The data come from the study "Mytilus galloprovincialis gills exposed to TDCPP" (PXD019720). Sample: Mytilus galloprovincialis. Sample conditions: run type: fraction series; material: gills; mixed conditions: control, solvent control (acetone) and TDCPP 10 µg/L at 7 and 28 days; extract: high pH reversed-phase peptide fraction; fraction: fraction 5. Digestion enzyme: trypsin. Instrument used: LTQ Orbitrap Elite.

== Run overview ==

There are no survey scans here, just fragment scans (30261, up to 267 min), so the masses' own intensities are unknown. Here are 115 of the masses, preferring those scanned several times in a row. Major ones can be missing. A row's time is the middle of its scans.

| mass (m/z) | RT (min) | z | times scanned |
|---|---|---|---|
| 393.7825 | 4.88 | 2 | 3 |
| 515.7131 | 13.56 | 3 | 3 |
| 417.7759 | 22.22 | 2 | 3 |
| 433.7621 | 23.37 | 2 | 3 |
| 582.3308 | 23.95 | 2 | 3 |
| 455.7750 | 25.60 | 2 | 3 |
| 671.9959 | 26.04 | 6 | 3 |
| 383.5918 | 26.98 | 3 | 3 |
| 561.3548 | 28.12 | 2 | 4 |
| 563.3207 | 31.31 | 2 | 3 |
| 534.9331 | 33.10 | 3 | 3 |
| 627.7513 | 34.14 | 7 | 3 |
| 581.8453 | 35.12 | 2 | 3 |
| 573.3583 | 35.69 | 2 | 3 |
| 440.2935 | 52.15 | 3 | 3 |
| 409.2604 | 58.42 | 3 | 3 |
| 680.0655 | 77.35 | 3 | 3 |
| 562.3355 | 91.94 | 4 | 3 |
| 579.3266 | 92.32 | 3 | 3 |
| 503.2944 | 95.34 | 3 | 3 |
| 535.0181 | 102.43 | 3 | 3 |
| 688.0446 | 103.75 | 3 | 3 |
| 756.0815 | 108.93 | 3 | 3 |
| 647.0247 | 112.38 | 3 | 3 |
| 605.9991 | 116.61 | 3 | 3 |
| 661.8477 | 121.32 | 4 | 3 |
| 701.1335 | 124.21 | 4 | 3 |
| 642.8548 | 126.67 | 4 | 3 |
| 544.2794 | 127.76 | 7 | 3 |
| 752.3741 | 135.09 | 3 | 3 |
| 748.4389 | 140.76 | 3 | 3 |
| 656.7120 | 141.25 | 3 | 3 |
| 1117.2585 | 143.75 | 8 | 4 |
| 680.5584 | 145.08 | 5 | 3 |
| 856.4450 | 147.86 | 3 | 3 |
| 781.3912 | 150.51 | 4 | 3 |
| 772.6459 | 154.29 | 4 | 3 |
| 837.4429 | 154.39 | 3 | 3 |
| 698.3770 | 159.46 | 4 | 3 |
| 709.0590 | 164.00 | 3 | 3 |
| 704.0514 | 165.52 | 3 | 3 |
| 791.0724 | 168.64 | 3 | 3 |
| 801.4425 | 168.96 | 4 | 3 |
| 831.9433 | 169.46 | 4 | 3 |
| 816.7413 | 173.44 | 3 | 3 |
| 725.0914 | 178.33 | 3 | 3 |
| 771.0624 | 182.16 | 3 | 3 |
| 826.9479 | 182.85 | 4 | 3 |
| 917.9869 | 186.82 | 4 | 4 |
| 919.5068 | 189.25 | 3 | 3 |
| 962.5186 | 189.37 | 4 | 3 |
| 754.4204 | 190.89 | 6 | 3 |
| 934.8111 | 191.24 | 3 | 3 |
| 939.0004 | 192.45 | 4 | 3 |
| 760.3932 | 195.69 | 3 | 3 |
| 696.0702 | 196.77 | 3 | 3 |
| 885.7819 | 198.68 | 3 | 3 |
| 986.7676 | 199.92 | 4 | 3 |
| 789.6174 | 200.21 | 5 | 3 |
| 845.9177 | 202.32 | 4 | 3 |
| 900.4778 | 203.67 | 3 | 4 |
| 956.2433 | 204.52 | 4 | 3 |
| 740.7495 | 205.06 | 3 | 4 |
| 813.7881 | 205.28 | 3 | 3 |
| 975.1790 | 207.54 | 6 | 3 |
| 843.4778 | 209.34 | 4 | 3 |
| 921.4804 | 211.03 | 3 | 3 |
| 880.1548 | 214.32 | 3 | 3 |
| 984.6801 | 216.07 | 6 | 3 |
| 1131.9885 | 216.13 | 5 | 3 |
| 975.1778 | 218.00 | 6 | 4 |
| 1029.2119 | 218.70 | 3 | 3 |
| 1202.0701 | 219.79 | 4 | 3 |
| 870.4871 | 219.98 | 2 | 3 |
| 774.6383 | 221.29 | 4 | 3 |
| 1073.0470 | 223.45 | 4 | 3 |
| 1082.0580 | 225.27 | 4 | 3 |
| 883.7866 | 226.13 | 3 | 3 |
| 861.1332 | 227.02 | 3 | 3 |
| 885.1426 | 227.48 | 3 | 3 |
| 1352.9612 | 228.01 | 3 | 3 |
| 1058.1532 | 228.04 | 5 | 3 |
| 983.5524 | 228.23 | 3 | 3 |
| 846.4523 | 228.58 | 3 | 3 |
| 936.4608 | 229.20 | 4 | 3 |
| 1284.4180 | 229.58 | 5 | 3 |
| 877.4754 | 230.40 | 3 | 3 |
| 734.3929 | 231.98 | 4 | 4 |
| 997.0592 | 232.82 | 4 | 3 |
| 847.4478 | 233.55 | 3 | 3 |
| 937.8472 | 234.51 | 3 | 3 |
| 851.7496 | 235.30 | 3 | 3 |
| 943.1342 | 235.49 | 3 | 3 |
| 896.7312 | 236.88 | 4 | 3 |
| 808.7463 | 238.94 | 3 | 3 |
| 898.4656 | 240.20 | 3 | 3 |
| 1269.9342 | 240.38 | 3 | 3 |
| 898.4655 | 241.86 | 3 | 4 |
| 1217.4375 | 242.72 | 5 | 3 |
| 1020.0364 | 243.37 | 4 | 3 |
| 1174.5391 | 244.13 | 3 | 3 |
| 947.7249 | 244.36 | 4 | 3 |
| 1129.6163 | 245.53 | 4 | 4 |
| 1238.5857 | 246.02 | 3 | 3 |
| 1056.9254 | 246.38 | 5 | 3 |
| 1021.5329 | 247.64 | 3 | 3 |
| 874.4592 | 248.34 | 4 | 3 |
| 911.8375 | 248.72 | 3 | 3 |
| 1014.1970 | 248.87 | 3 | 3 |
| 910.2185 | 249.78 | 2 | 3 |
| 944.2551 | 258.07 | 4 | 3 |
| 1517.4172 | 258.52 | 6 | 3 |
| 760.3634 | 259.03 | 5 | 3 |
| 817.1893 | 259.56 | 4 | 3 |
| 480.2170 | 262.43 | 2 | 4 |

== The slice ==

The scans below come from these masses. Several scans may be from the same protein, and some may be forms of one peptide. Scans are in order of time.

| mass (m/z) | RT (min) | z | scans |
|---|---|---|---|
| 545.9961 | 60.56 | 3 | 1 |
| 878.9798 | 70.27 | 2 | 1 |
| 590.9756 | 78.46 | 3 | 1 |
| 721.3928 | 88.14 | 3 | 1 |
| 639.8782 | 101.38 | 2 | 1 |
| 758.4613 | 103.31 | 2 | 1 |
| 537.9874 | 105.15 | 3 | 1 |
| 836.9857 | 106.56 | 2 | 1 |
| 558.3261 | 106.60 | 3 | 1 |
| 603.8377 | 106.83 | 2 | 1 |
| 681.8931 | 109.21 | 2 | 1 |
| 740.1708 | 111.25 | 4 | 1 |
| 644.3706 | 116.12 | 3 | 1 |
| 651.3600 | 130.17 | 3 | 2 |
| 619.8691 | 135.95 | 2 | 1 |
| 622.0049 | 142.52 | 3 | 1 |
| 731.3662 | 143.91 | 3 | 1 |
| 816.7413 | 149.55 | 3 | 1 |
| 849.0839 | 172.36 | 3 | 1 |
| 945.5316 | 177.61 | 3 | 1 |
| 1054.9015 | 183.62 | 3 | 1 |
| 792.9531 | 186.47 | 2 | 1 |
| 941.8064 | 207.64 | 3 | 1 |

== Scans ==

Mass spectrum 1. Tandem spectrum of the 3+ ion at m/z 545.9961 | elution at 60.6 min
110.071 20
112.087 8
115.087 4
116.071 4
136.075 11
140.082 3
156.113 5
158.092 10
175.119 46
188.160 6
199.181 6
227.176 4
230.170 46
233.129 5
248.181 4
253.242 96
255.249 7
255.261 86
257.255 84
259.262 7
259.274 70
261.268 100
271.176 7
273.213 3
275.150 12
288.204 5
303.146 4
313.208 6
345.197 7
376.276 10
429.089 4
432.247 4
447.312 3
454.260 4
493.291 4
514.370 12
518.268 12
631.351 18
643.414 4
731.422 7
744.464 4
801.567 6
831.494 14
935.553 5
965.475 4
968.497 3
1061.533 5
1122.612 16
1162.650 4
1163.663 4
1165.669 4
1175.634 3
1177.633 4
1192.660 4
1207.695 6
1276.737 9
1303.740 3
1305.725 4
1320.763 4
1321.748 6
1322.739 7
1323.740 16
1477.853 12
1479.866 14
Fragment assignments:
| m/z | ion |
|---|---|
| 112.087 | immonium R-NH3 |
| 136.075 | immonium Y |
| 158.092 | y1-NH3 |
| 175.119 | y1 |
| 230.170 | tag ion |
| 271.176 | y2-NH3 |
| 288.204 | y2 |
| 303.146 | b2-NH3 |
| 313.208 | y5-H2O++ |
| 514.370 | y4 |
| 643.414 | y5 |
| 744.464 | y6 |
| 831.494 | y7 |
| 1122.612 | b7 |
| 1479.866 | y10 |
Sequence: RYQK[TMT6plex]STELLIR, probability 99%
From: Histone H2A (MGAL_10B000810, A0A8B6F4A1)

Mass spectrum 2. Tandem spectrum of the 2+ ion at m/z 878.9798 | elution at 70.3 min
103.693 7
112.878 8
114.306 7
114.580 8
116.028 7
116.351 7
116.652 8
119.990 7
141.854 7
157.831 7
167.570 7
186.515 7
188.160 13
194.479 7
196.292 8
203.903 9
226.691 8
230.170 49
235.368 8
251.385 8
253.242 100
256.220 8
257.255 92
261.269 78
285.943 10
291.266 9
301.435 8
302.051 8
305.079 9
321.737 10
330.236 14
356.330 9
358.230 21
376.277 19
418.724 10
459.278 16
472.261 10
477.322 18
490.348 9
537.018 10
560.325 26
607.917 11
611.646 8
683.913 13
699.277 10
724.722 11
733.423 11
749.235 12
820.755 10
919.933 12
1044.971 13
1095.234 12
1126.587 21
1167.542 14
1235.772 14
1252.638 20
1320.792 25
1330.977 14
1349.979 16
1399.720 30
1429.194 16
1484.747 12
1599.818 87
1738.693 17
Fragment assignments:
| m/z | ion |
|---|---|
| 230.170 | tag ion |
| 330.236 | a1 |
| 358.230 | b1 |
| 376.277 | y1 |
| 459.278 | b2 |
| 477.322 | y2 |
| 560.325 | b3 |
| 1126.587 | y8 |
| 1167.542 | b9 |
| 1399.720 | y11 |
Sequence: [TMT6plex]-QTTATC[Carbamidomethyl]TSSLTK[TMT6plex], probability 99%
From: Uncharacterized protein (MGAL_10B084488, A0A8B6G2Q0)

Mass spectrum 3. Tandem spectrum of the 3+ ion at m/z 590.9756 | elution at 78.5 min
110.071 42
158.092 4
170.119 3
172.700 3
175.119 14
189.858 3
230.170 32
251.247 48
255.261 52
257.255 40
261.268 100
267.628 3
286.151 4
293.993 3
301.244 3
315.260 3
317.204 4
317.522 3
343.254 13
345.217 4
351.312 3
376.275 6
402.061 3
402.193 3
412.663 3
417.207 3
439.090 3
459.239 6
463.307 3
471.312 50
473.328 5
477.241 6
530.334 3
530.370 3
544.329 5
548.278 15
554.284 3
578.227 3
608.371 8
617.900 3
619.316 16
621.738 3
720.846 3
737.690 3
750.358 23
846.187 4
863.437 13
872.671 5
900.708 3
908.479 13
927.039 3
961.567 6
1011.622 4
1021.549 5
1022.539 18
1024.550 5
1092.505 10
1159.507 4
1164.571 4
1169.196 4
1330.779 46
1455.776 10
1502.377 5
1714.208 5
Fragment assignments:
| m/z | ion |
|---|---|
| 110.071 | immonium H |
| 158.092 | y1-NH3 |
| 175.119 | y1 |
| 230.170 | tag ion |
| 286.151 | y2-NH3 |
| 315.260 | a1 |
| 343.254 | b1 |
| 471.312 | b2 |
| 477.241 | y4 |
| 548.278 | y5 |
| 608.371 | b3 |
| 619.316 | y6 |
| 750.358 | y7 |
| 863.437 | y8 |
| 908.479 | b6 |
| 1092.505 | y10 |
Sequence: [TMT6plex]-LQHANDLMAASSQR, probability 99%
From: Programmed cell death 6-interacting protein (MGAL_10B068196, A0A8B6D9E3)

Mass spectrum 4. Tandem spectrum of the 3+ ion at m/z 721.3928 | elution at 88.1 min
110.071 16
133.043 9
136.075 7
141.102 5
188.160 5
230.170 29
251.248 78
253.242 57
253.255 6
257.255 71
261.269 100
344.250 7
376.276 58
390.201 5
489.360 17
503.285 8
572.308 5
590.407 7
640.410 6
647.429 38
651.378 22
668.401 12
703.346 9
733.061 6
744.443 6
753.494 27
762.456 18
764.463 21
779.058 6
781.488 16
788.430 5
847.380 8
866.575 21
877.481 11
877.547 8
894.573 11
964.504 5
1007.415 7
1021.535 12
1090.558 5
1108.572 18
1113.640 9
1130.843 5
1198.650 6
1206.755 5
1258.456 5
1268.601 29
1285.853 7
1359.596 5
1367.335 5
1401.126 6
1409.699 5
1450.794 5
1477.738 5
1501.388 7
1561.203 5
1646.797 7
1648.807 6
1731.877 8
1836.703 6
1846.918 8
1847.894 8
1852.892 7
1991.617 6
Fragment assignments:
| m/z | ion |
|---|---|
| 133.043 | immonium C(cam) |
| 230.170 | tag ion |
| 376.276 | y1 |
| 489.360 | y2 |
| 590.407 | y3 |
| 640.410 | a4 |
| 647.429 | y4 |
| 651.378 | b4-NH3 |
| 668.401 | b4 |
| 744.443 | y5-H2O |
| 753.494 | a5 |
| 762.456 | y5 |
| 764.463 | b5-NH3 |
| 781.488 | b5 |
| 866.575 | a6 |
| 877.481 | y6 |
| 877.547 | b6-NH3 |
| 894.573 | b6 |
| 1021.535 | y8 |
| 1090.558 | y9-H2O |
| 1108.572 | y9 |
| 1198.650 | b9 |
| 1268.601 | y10 |
| 1477.738 | y12-NH3 |
Sequence: [TMT6plex]-RGPQIIC[Carbamidomethyl]SGSDDGTIK[TMT6plex], probability 99%
From: U5 small nuclear ribonucleoprotein 40 kDa protein (MGAL_10B092285A, A0A8B6GZM8)

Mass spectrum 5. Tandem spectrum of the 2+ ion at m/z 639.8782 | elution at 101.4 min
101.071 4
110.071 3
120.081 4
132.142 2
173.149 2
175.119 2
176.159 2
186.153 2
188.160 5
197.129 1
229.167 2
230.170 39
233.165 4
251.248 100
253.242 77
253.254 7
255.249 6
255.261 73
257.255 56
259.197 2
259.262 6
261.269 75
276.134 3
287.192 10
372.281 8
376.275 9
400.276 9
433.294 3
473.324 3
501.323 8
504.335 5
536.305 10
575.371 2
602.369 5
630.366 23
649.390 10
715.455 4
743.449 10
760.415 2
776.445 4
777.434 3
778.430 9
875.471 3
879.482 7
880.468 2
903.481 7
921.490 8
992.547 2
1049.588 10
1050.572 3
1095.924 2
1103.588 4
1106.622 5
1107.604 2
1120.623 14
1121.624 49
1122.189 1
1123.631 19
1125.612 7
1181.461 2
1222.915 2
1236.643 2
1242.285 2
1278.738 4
Fragment assignments:
| m/z | ion |
|---|---|
| 230.170 | tag ion |
| 259.197 | a1 |
| 287.192 | b1 |
| 372.281 | a2 |
| 376.275 | y1 |
| 400.276 | b2 |
| 473.324 | a3 |
| 501.323 | b3 |
| 536.305 | y2 |
| 602.369 | a4 |
| 630.366 | b4 |
| 649.390 | y3 |
| 715.455 | a5 |
| 743.449 | b5 |
| 760.415 | y4-H2O |
| 778.430 | y4 |
| 879.482 | y5 |
| 903.481 | b6 |
Sequence: [TMT6plex]-GLTELC[Carbamidomethyl]K[TMT6plex], probability 99%
From: Nucleoside diphosphate kinase homolog 5 (MGAL_10B026190, A0A8B6DBB7)

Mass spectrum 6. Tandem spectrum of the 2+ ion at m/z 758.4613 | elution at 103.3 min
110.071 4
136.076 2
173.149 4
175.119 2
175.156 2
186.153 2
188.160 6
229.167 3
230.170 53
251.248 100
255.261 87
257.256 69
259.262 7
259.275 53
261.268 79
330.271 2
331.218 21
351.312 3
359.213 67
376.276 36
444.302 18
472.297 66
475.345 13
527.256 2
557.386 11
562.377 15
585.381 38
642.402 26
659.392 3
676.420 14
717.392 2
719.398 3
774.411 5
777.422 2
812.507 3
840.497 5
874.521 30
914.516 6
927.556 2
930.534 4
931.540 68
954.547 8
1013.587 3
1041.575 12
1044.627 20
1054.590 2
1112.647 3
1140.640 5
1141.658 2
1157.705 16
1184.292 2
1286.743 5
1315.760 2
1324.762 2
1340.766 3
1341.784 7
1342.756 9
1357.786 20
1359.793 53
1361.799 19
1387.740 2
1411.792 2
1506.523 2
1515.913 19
Fragment assignments:
| m/z | ion |
|---|---|
| 230.170 | tag ion |
| 331.218 | a1 |
| 359.213 | b1 |
| 376.276 | y1 |
| 444.302 | a2 |
| 472.297 | b2 |
| 475.345 | y2 |
| 557.386 | a3 |
| 562.377 | y3 |
| 585.381 | b3 |
| 642.402 | b4 |
| 659.392 | y4-NH3 |
| 676.420 | y4 |
| 812.507 | a6 |
| 840.497 | b6 |
| 874.521 | y6 |
| 914.516 | y7-NH3 |
| 931.540 | y7 |
| 954.547 | b7 |
| 1013.587 | a8 |
| 1041.575 | b8 |
| 1044.627 | y8 |
| 1112.647 | a9 |
| 1140.640 | b9 |
| 1157.705 | y9 |
| 1515.913 | precursor |
Sequence: [TMT6plex]-ELIGPTNSVK[TMT6plex], probability 99%
From: Nucleoside diphosphate kinase homolog 5 (MGAL_10B026190, A0A8B6DBB7)

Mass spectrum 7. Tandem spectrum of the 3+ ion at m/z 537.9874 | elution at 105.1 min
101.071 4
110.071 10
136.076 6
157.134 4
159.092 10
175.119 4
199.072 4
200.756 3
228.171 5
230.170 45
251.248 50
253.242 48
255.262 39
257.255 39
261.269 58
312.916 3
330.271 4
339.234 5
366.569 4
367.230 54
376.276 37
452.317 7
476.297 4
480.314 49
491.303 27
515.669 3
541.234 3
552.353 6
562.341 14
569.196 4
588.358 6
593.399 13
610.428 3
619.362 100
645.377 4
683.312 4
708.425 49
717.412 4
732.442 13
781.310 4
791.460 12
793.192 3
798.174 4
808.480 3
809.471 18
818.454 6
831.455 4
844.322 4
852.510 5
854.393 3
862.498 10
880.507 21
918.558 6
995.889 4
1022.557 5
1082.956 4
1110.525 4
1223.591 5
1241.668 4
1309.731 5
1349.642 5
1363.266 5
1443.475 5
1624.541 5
Fragment assignments:
| m/z | ion |
|---|---|
| 110.071 | immonium H |
| 230.170 | tag ion |
| 339.234 | a1 |
| 367.230 | b1 |
| 376.276 | y1 |
| 452.317 | a2 |
| 480.314 | b2 |
| 491.303 | y2 |
| 562.341 | y3 |
| 593.399 | b3 |
| 619.362 | y4 |
| 708.425 | b4 |
| 732.442 | y5 |
| 791.460 | b5-H2O |
| 809.471 | b5 |
| 852.510 | a6 |
| 862.498 | b6-H2O |
| 880.507 | b6 |
Sequence: [TMT6plex]-HILDTAIGADK[TMT6plex], probability 99%
From: Programmed cell death 6-interacting protein (MGAL_10B068196, A0A8B6D9E3)

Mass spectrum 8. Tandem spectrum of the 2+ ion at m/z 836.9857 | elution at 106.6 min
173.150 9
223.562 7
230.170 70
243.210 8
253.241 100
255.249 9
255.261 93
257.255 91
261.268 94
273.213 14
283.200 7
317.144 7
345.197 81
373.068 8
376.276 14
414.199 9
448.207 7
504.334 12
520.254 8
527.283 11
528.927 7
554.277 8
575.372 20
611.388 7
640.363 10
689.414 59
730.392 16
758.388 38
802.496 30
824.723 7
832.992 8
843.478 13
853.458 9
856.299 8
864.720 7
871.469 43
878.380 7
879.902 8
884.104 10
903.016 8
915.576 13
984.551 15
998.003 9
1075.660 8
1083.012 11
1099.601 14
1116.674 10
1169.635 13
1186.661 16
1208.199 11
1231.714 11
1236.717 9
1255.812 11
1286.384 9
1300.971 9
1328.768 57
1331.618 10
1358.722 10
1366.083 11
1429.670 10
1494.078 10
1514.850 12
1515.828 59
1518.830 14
Fragment assignments:
| m/z | ion |
|---|---|
| 230.170 | tag ion |
| 317.144 | int. TNT |
| 345.197 | b1 |
| 376.276 | y1 |
| 414.199 | int. PTNT |
| 504.334 | y2 |
| 527.283 | int. PTNTL |
| 575.372 | y3 |
| 640.363 | int. PTNTLI |
| 689.414 | y4 |
| 730.392 | a5 |
| 758.388 | b5 |
| 802.496 | y5 |
| 843.478 | a6 |
| 853.458 | b6-H2O |
| 871.469 | b6 |
| 915.576 | y6 |
| 984.551 | b7 |
| 1169.635 | b9 |
| 1231.714 | y9 |
| 1328.768 | y10 |
Sequence: [TMT6plex]-DPTNTLINAQK[TMT6plex], probability 99%
From: Collagen, type VI, alpha (MGAL_10B046108, A0A8B6EL31)

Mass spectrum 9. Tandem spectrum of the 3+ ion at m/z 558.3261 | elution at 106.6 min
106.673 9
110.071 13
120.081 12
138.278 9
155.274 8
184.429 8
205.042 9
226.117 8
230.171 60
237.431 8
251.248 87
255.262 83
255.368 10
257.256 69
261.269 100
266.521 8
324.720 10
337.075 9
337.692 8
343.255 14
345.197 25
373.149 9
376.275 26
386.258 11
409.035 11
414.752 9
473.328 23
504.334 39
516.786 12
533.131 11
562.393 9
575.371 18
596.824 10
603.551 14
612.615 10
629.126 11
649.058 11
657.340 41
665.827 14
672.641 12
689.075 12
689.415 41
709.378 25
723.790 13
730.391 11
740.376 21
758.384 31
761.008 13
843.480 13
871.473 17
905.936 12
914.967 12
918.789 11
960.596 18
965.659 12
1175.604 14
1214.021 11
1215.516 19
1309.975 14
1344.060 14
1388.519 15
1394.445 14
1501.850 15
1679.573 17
Same neutral mass as scan 8, at another charge and at about the same time. Recurring here: that scan's b1, b5, b6, y1, y2, y3 and y4.
Fragment assignments:
| m/z | ion |
|---|---|
| 230.171 | tag ion |
| 345.197 | b1 |
| 376.275 | y1 |
| 504.334 | y2 |
| 575.371 | y3 |
| 657.340 | b4 |
| 689.415 | y4 |
| 730.391 | a5 |
| 740.376 | b5-H2O |
| 758.384 | b5 |
| 843.480 | a6 |
| 871.473 | b6 |
Sequence: [TMT6plex]-DPTNTLINAQK[TMT6plex], probability 99%
From: Collagen, type VI, alpha (MGAL_10B046108, A0A8B6EL31)

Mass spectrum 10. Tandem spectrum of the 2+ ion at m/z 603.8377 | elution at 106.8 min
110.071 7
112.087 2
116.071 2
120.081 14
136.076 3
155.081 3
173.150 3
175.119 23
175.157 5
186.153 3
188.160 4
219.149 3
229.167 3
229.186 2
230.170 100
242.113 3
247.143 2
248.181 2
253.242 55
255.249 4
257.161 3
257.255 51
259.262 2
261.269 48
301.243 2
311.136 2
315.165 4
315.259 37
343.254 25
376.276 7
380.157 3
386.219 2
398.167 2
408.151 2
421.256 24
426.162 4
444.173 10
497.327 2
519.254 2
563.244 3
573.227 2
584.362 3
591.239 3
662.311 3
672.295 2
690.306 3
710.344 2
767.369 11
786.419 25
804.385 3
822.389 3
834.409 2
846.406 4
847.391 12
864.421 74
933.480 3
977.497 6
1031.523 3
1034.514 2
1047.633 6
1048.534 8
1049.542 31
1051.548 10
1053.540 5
Fragment assignments:
| m/z | ion |
|---|---|
| 112.087 | immonium R-NH3 |
| 120.081 | immonium F |
| 175.119 | y1 |
| 230.170 | tag ion |
| 242.113 | int. PGS |
| 257.161 | y2-NH3 |
| 315.259 | a1 |
| 343.254 | b1 |
| 421.256 | y3 |
| 444.173 | int. PGSSD |
| 497.327 | b3 |
| 519.254 | y4-NH3 |
| 584.362 | b4 |
| 591.239 | int. PGSSDF |
| 710.344 | y6 |
| 767.369 | y7 |
| 786.419 | b6 |
| 846.406 | y8-H2O |
| 847.391 | y8-NH3 |
| 864.421 | y8 |
| 933.480 | b7 |
Sequence: [TMT6plex]-IPGSSDFVR, probability 99%
From: Ig-like domain-containing protein (MGAL_10B059468, A0A8B6BXG5)

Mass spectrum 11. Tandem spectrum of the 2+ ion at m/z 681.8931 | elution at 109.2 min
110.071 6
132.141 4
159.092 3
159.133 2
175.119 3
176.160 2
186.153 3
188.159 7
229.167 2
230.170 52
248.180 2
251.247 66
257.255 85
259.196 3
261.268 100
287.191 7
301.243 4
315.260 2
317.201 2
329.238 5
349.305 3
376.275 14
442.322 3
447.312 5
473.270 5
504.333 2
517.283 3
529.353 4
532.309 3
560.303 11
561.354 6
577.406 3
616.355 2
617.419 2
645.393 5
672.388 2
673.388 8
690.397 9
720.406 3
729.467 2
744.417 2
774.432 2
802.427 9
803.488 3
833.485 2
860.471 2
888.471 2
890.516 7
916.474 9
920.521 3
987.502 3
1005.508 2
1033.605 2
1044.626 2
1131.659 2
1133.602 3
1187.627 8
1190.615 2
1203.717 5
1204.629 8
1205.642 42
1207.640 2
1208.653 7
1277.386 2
Fragment assignments:
| m/z | ion |
|---|---|
| 159.092 | immonium W |
| 230.170 | tag ion |
| 259.196 | a1 |
| 287.191 | b1 |
| 376.275 | y1 |
| 447.312 | y2 |
| 473.270 | b2 |
| 532.309 | a3 |
| 560.303 | b3 |
| 561.354 | y3 |
| 645.393 | a4 |
| 672.388 | y4-H2O |
| 673.388 | b4 |
| 690.397 | y4 |
| 774.432 | a5 |
| 802.427 | b5 |
| 803.488 | y5 |
| 888.471 | a6 |
| 890.516 | y6 |
| 916.474 | b6 |
| 987.502 | b7 |
Sequence: [TMT6plex]-GWSIENAK[TMT6plex], probability 99%
From: Uncharacterized protein (MGAL_10B084488, A0A8B6G2Q0)
Probable second peptide in the scan: [TMT6plex]-ATDVMLAGK[TMT6plex]/2 at m/z 682.40, with y3 504.333, b3 517.283, y4 617.419, b6 860.471

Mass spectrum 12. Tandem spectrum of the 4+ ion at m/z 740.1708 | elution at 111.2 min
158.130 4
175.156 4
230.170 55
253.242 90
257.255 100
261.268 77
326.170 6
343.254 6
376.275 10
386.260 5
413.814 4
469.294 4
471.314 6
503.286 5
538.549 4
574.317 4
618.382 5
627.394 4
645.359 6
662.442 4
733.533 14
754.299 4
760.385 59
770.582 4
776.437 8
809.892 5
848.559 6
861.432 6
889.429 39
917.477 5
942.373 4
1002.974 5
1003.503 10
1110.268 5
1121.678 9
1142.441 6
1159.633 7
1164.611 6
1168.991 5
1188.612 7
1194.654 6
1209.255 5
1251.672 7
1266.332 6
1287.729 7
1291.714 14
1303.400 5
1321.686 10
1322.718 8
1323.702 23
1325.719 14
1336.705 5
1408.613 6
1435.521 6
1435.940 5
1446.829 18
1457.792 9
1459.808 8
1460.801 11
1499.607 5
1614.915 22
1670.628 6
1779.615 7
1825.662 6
Fragment assignments:
| m/z | ion |
|---|---|
| 230.170 | tag ion |
| 326.170 | int. PEV |
| 343.254 | b1 |
| 376.275 | y1 |
| 503.286 | b2 |
| 574.317 | b3 |
| 645.359 | b4 |
| 733.533 | y2 |
| 760.385 | b5 |
| 848.559 | y3 |
| 861.432 | a6 |
| 889.429 | b6 |
| 1121.678 | y5 |
| 1325.719 | b8-H2O |
| 1446.829 | y8 |
| 1614.915 | y10 |
Sequence: [TMT6plex]-LC[Carbamidomethyl]AADEPK[TMT6plex]PAPEVC[Carbamidomethyl]IDK[TMT6plex]K[TMT6plex], probability 99%
From: Collagen, type VI, alpha (MGAL_10B046108, A0A8B6EL31)

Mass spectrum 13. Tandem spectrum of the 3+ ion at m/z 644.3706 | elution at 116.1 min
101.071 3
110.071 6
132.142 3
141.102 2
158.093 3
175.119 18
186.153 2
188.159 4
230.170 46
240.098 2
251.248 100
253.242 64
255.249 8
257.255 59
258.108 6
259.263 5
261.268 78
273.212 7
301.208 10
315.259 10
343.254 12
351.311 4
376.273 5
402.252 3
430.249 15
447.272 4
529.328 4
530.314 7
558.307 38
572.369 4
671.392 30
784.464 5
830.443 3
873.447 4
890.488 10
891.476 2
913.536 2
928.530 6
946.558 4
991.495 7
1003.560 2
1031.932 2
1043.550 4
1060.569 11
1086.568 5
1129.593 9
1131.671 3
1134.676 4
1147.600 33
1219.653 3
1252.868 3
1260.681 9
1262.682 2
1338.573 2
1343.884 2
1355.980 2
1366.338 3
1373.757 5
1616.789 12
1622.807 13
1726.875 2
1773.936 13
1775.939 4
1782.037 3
Fragment assignments:
| m/z | ion |
|---|---|
| 101.071 | immonium Q |
| 158.093 | y1-NH3 |
| 175.119 | y1 |
| 230.170 | tag ion |
| 273.212 | a1 |
| 301.208 | b1 |
| 402.252 | a2 |
| 430.249 | b2 |
| 530.314 | a3 |
| 558.307 | b3 |
| 671.392 | b4 |
| 890.488 | y6 |
| 928.530 | b7 |
Sequence: [TMT6plex]-AEQLISGLGGEK[TMT6plex]DR, probability 90%

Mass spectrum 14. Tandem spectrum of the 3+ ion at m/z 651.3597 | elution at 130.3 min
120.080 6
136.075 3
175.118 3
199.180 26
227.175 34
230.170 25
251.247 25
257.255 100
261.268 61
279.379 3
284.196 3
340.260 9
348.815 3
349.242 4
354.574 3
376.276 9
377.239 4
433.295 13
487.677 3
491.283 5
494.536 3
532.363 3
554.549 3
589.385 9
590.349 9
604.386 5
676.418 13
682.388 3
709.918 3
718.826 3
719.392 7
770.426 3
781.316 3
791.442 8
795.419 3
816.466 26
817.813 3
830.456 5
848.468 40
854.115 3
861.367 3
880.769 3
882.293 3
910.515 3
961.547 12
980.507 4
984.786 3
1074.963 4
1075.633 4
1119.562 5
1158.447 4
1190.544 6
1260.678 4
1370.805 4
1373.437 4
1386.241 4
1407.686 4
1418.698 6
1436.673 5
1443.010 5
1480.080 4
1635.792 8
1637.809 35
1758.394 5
Fragment assignments:
| m/z | ion |
|---|---|
| 120.080 | immonium F |
| 230.170 | tag ion |
| 349.242 | a1 |
| 376.276 | y1 |
| 377.239 | b1 |
| 491.283 | b2 |
| 590.349 | b3 |
| 604.386 | y3 |
| 719.392 | b4 |
| 816.466 | y5 |
| 980.507 | b6 |
Sequence: [TMT6plex]-FNVENFRPDEVK[TMT6plex], probability 90%
From: a variant or close relative of Small heat shock protein 24.1 (G3GAE5)

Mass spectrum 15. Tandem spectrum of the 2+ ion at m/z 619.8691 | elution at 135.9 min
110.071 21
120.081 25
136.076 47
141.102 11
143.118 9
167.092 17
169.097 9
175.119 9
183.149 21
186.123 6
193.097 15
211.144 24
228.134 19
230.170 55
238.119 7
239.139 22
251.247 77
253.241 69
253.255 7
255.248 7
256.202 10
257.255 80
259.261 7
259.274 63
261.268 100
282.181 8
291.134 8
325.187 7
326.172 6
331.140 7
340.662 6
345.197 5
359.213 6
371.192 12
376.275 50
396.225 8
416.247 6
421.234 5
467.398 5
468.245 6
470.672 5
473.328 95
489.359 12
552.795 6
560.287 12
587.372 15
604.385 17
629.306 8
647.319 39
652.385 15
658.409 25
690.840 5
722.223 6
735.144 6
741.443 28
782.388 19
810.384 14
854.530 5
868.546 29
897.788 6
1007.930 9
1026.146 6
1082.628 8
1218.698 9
Fragment assignments:
| m/z | ion |
|---|---|
| 230.170 | tag ion |
| 239.139 | b2-H2O |
| 371.192 | b3 |
| 376.275 | y1 |
| 468.245 | b4 |
| 473.328 | y2 |
| 587.372 | y3 |
| 658.409 | y4 |
| 868.546 | y6 |
Sequence: [Acetyl]-TLNPLANPK[TMT6plex], probability 99%
From: MYND-type domain-containing protein (MGAL_10B087247, A0A8B6FE35)

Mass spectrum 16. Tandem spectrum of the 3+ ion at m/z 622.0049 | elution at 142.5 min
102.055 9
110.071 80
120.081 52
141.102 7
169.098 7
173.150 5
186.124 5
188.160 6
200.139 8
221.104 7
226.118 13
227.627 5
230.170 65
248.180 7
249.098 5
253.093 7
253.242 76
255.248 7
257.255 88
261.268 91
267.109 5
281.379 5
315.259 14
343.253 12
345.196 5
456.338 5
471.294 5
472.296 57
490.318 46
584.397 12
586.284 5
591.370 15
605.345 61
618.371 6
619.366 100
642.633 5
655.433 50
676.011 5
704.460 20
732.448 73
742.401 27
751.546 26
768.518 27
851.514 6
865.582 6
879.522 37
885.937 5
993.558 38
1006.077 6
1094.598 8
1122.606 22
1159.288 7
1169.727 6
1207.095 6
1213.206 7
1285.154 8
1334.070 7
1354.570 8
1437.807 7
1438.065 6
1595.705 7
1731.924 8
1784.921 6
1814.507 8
Fragment assignments:
| m/z | ion |
|---|---|
| 102.055 | immonium E |
| 110.071 | immonium H |
| 120.081 | immonium F |
| 230.170 | tag ion |
| 249.098 | int. EH-H2O |
| 253.093 | int. HD |
| 267.109 | int. EH |
| 315.259 | a1 |
| 343.253 | b1 |
| 472.296 | b2 |
| 490.318 | y2 |
| 591.370 | a3 |
| 605.345 | y3 |
| 619.366 | b3 |
| 732.448 | b4 |
| 742.401 | y4 |
| 879.522 | b5 |
| 993.558 | b6 |
| 1122.606 | b7 |
Sequence: [TMT6plex]-IEFLFNEHDNK[TMT6plex], probability 99%
From: Collagen, type VI, alpha (MGAL_10B046108, A0A8B6EL31)

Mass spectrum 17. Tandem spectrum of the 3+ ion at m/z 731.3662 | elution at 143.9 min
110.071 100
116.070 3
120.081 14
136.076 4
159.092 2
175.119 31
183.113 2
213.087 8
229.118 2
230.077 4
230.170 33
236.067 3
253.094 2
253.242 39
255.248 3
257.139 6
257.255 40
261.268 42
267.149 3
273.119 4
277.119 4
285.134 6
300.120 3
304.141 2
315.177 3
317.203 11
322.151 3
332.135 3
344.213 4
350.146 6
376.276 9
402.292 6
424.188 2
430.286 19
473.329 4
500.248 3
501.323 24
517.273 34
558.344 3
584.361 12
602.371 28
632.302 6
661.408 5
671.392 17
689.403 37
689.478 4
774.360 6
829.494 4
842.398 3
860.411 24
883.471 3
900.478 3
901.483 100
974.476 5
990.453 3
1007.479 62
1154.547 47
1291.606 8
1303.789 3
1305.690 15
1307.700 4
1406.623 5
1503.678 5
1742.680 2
Fragment assignments:
| m/z | ion |
|---|---|
| 110.071 | immonium H |
| 120.081 | immonium F |
| 175.119 | y1 |
| 213.087 | int. PD |
| 229.118 | int. EV |
| 230.077 | int. DN |
| 230.170 | tag ion |
| 253.094 | int. DH |
| 257.139 | int. HF-CO |
| 273.119 | y2-NH3 |
| 277.119 | int. FE |
| 285.134 | int. HF |
| 300.120 | int. SPD |
| 317.203 | b1 |
| 350.146 | int. PDH |
| 402.292 | a2 |
| 424.188 | int. FFE |
| 430.286 | b2 |
| 473.329 | a3 |
| 500.248 | y4-NH3 |
| 501.323 | b3 |
| 517.273 | y4 |
| 584.361 | b4-H2O |
| 602.371 | b4 |
| 632.302 | y5 |
| 661.408 | a5 |
| 671.392 | b5-H2O |
| 689.403 | b5 |
| 842.398 | y7-H2O |
| 860.411 | y7 |
| 883.471 | b7-H2O |
| 901.483 | b7 |
| 990.453 | y8-NH3 |
| 1007.479 | y8 |
| 1154.547 | y9 |
| 1291.606 | y10 |
| 1406.623 | y11 |
| 1503.678 | y12 |
Sequence: [TMT6plex]-SIATSPDHFFEVDNLDR, probability 99%
From: Collagen, type VI, alpha (MGAL_10B046108, A0A8B6EL31)

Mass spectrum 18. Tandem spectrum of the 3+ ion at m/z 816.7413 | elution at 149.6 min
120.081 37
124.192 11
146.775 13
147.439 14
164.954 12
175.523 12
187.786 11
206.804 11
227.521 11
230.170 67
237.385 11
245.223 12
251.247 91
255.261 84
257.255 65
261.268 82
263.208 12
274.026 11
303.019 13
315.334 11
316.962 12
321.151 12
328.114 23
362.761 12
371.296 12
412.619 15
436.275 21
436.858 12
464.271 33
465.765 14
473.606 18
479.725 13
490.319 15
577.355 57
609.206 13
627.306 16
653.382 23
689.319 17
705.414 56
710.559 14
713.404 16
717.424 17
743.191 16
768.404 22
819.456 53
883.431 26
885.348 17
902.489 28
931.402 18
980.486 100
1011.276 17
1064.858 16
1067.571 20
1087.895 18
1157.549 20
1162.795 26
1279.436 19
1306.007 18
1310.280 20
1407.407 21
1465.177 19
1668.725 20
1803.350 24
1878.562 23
Fragment assignments:
| m/z | ion |
|---|---|
| 120.081 | immonium F |
| 230.170 | tag ion |
| 328.114 | int. DPD |
| 436.275 | a2 |
| 464.271 | b2 |
| 490.319 | y2 |
| 577.355 | b3 |
| 653.382 | y3 |
| 705.414 | b4 |
| 768.404 | y4 |
| 819.456 | b5 |
| 883.431 | y5 |
| 902.489 | b6-H2O |
| 980.486 | y6 |
| 1067.571 | b7 |
Sequence: [TMT6plex]-SFIQNTFSQADPDDYNK[TMT6plex], probability 99%
From: Programmed cell death 6-interacting protein (MGAL_10B068196, A0A8B6D9E3)

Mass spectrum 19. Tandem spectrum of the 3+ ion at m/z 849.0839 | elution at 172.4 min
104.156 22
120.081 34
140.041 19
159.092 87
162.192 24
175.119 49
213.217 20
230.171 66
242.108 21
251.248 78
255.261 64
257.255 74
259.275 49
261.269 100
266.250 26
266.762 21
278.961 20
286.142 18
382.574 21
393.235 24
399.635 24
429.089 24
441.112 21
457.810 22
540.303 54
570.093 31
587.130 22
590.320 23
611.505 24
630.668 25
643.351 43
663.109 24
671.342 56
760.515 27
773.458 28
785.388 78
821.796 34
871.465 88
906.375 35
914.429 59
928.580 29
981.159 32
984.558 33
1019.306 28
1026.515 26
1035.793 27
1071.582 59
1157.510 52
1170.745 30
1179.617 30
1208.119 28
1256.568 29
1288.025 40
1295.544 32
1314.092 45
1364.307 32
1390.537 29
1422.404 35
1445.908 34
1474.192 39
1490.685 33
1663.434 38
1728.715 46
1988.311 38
Fragment assignments:
| m/z | ion |
|---|---|
| 120.081 | immonium F |
| 159.092 | immonium W |
| 175.119 | y1 |
| 230.171 | tag ion |
| 393.235 | b1 |
| 540.303 | b2 |
| 643.351 | a3 |
| 671.342 | b3 |
| 773.458 | y6 |
| 785.388 | b4 |
| 871.465 | y7-NH3 |
| 914.429 | b5 |
| 984.558 | y8-NH3 |
| 1071.582 | y9-NH3 |
| 1157.510 | b7 |
Sequence: [TMT6plex]-YFMNEENNWSLDISELRR, probability 90%
From: alanine transaminase (MGAL_10B047857, A0A8B6EIW3)

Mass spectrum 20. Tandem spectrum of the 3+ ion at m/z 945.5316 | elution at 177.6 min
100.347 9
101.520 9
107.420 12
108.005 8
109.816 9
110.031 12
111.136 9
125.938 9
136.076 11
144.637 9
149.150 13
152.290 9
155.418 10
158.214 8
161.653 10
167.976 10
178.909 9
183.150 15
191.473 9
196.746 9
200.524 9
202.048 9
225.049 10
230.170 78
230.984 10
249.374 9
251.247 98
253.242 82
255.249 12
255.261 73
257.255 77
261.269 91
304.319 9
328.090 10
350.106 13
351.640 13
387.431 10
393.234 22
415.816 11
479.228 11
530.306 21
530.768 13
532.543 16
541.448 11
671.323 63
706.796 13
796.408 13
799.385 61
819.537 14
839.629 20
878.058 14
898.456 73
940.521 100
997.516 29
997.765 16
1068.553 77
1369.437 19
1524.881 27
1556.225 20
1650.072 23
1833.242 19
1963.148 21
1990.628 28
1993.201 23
Fragment assignments:
| m/z | ion |
|---|---|
| 136.076 | immonium Y |
| 230.170 | tag ion |
| 393.234 | b1 |
| 530.306 | y4 |
| 671.323 | b3 |
| 799.385 | b4 |
| 898.456 | b5 |
| 940.521 | y8 |
| 997.516 | b6 |
| 1068.553 | b7 |
| 1524.881 | y11 |
Sequence: [TMT6plex]-YYDQVVAIENK[TMT6plex]LPIAENQIR, probability 90%
From: Programmed cell death 6-interacting protein (MGAL_10B068196, A0A8B6D9E3)

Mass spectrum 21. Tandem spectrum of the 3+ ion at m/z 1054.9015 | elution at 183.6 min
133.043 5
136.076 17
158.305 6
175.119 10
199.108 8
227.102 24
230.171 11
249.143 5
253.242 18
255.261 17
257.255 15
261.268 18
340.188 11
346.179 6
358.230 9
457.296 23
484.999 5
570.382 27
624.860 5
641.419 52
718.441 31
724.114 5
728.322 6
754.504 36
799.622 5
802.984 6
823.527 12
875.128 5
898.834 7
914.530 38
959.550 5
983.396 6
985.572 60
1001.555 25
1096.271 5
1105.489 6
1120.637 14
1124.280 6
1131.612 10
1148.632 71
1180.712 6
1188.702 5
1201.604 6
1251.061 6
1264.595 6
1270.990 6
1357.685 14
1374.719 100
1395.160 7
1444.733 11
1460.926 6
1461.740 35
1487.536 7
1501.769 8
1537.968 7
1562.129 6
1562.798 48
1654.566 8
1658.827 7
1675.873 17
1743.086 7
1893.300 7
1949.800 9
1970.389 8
Fragment assignments:
| m/z | ion |
|---|---|
| 133.043 | immonium C(cam) |
| 136.076 | immonium Y |
| 175.119 | y1 |
| 199.108 | int. PE-CO |
| 227.102 | int. PE |
| 230.171 | tag ion |
| 340.188 | int. PEL |
| 358.230 | b1 |
| 457.296 | b2 |
| 570.382 | b3 |
| 641.419 | b4 |
| 718.441 | y4 |
| 754.504 | b5 |
| 914.530 | b6 |
| 985.572 | b7 |
| 1001.555 | y7 |
| 1120.637 | a8 |
| 1131.612 | b8-NH3 |
| 1148.632 | b8 |
| 1357.685 | b10-NH3 |
| 1374.719 | b10 |
| 1444.733 | y11-NH3 |
| 1461.740 | y11 |
| 1562.798 | y12 |
| 1675.873 | y13 |
Sequence: [TMT6plex]-QVIALC[Carbamidomethyl]AYPELLTSPEFPADAK[TMT6plex]DR, probability 99%
From: alanine transaminase (MGAL_10B047857, A0A8B6EIW3)

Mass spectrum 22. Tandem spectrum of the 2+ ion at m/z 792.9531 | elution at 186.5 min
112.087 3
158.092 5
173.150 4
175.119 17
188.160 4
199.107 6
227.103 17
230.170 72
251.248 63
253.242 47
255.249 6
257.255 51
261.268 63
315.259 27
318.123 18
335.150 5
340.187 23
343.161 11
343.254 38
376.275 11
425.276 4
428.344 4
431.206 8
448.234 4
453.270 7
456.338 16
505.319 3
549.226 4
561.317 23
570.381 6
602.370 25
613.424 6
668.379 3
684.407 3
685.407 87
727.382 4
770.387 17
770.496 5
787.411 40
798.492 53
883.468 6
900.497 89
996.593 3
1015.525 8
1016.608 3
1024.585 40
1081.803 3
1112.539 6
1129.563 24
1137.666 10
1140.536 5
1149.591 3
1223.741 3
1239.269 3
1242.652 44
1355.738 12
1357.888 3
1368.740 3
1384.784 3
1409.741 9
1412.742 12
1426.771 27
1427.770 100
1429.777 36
Fragment assignments:
| m/z | ion |
|---|---|
| 112.087 | immonium R-NH3 |
| 158.092 | y1-NH3 |
| 175.119 | y1 |
| 199.107 | int. PE-CO |
| 227.103 | int. PE |
| 230.170 | tag ion |
| 315.259 | a1 |
| 318.123 | y2-NH3 |
| 335.150 | y2 |
| 340.187 | int. LPE |
| 343.161 | int. IND |
| 343.254 | b1 |
| 428.344 | a2 |
| 431.206 | y3-NH3 |
| 448.234 | y3 |
| 453.270 | int. LPEL |
| 456.338 | b2 |
| 561.317 | y4 |
| 570.381 | b3 |
| 668.379 | b4-NH3 |
| 685.407 | b4 |
| 770.387 | y6-NH3 |
| 770.496 | a5 |
| 787.411 | y6 |
| 798.492 | b5 |
| 883.468 | y7-NH3 |
| 900.497 | y7 |
| 996.593 | a7 |
| 1015.525 | y8 |
| 1024.585 | b7 |
| 1112.539 | y9-NH3 |
| 1129.563 | y9 |
| 1137.666 | b8 |
| 1242.652 | y10 |
Sequence: [TMT6plex]-LINDLPELLC[Carbamidomethyl]R, probability 99%
From: Programmed cell death 6-interacting protein (MGAL_10B068196, A0A8B6D9E3)

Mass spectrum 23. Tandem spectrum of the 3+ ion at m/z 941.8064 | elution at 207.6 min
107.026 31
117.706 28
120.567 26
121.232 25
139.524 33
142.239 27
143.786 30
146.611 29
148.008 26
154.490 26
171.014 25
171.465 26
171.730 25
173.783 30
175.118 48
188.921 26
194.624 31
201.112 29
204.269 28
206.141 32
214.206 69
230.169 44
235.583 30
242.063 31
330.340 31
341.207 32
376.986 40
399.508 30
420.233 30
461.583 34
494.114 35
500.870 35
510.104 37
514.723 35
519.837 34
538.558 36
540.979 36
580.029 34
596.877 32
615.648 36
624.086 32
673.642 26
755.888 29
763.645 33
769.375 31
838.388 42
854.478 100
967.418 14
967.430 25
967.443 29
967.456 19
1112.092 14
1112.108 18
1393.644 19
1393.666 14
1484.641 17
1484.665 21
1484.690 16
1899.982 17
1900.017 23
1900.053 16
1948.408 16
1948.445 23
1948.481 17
Fragment assignments:
| m/z | ion |
|---|---|
| 175.118 | y1 |
| 230.169 | tag ion |
| 838.388 | b5 |
| 854.478 | y8 |
| 967.443 | b6 |
| 1484.665 | b11 |
Sequence: [TMT6plex]-YC[Carbamidomethyl]LGDEVTMADLC[Carbamidomethyl]LVPQVGNAIR, probability 60%
From: Maleylacetoacetate isomerase (MGAL_10B032754, A0A8B6HT34), if the peptide is right

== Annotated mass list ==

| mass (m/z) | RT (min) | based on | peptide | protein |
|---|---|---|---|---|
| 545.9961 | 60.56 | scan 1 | RYQK[TMT6plex]STELLIR | Histone H2A (A0A8B6F4A1) |
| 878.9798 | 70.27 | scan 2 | [TMT6plex]-QTTATC[Carbamidomethyl]TSSLTK[TMT6plex] | Uncharacterized protein (A0A8B6G2Q0) |
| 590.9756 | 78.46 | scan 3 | [TMT6plex]-LQHANDLMAASSQR | Programmed cell death 6-interacting protein (A0A8B6D9E3) |
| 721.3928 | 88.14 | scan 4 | [TMT6plex]-RGPQIIC[Carbamidomethyl]SGSDDGTIK[TMT6plex] | U5 small nuclear ribonucleoprotein 40 kDa protein (A0A8B6GZM8) |
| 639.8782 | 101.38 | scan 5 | [TMT6plex]-GLTELC[Carbamidomethyl]K[TMT6plex] | Nucleoside diphosphate kinase homolog 5 (A0A8B6DBB7) |
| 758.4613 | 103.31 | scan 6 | [TMT6plex]-ELIGPTNSVK[TMT6plex] | Nucleoside diphosphate kinase homolog 5 (A0A8B6DBB7) |
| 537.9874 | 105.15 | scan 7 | [TMT6plex]-HILDTAIGADK[TMT6plex] | Programmed cell death 6-interacting protein (A0A8B6D9E3) |
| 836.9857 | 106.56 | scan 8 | [TMT6plex]-DPTNTLINAQK[TMT6plex] | Collagen, type VI, alpha (A0A8B6EL31) |
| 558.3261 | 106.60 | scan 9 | [TMT6plex]-DPTNTLINAQK[TMT6plex] | Collagen, type VI, alpha (A0A8B6EL31) |
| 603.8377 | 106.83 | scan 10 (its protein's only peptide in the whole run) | [TMT6plex]-IPGSSDFVR | Ig-like domain-containing protein (A0A8B6BXG5) (rests on one peptide) |
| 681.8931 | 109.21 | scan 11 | [TMT6plex]-GWSIENAK[TMT6plex] | Uncharacterized protein (A0A8B6G2Q0) |
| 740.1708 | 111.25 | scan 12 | [TMT6plex]-LC[Carbamidomethyl]AADEPK[TMT6plex]PAPEVC[Carbamidomethyl]IDK[TMT6plex]K[TMT6plex] | Collagen, type VI, alpha (A0A8B6EL31) |
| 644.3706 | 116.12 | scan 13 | [TMT6plex]-AEQLISGLGGEK[TMT6plex]DR | - |
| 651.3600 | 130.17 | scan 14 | [TMT6plex]-FNVENFRPDEVK[TMT6plex] | a variant or close relative of Small heat shock protein 24.1 (G3GAE5) |
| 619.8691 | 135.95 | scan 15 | [Acetyl]-TLNPLANPK[TMT6plex] | MYND-type domain-containing protein (A0A8B6FE35) |
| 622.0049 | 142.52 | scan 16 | [TMT6plex]-IEFLFNEHDNK[TMT6plex] | Collagen, type VI, alpha (A0A8B6EL31) |
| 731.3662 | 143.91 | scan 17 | [TMT6plex]-SIATSPDHFFEVDNLDR | Collagen, type VI, alpha (A0A8B6EL31) |
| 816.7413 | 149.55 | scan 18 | [TMT6plex]-SFIQNTFSQADPDDYNK[TMT6plex] | Programmed cell death 6-interacting protein (A0A8B6D9E3) |
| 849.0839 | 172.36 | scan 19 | [TMT6plex]-YFMNEENNWSLDISELRR | alanine transaminase (A0A8B6EIW3) |
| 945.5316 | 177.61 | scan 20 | [TMT6plex]-YYDQVVAIENK[TMT6plex]LPIAENQIR | Programmed cell death 6-interacting protein (A0A8B6D9E3) |
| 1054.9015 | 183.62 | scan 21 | [TMT6plex]-QVIALC[Carbamidomethyl]AYPELLTSPEFPADAK[TMT6plex]DR | alanine transaminase (A0A8B6EIW3) |
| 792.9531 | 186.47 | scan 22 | [TMT6plex]-LINDLPELLC[Carbamidomethyl]R | Programmed cell death 6-interacting protein (A0A8B6D9E3) |
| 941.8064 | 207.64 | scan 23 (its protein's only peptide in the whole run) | [TMT6plex]-YC[Carbamidomethyl]LGDEVTMADLC[Carbamidomethyl]LVPQVGNAIR (uncertain) | Maleylacetoacetate isomerase (A0A8B6HT34), if the peptide is right (rests on one peptide) |

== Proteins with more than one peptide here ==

- Scans 2 and 11: 2 peptides of Uncharacterized protein (MGAL_10B084488, A0A8B6G2Q0). These scans cover residues 89-100 and 128-135 of its 248 residues.
- Scans 3, 7, 18, 20 and 22: 5 peptides of Programmed cell death 6-interacting protein (MGAL_10B068196, A0A8B6D9E3). These scans cover residues 23-39, 69-88, 278-291, 439-449 and 500-510 of its 883 residues.
- Scans 5 and 6: 2 peptides of Nucleoside diphosphate kinase homolog 5 (MGAL_10B026190, A0A8B6DBB7). These scans cover residues 100-109 and 177-183 of its 214 residues.
- Scans 8, 9, 12, 16 and 17: 4 peptides of Collagen, type VI, alpha (MGAL_10B046108, A0A8B6EL31). These scans cover residues 398-414, 501-511, 630-647 and 764-774 of its 913 residues.
- Scans 19 and 21: 2 peptides of alanine transaminase (MGAL_10B047857, A0A8B6EIW3). These scans cover residues 82-105 and 204-221 of its 493 residues.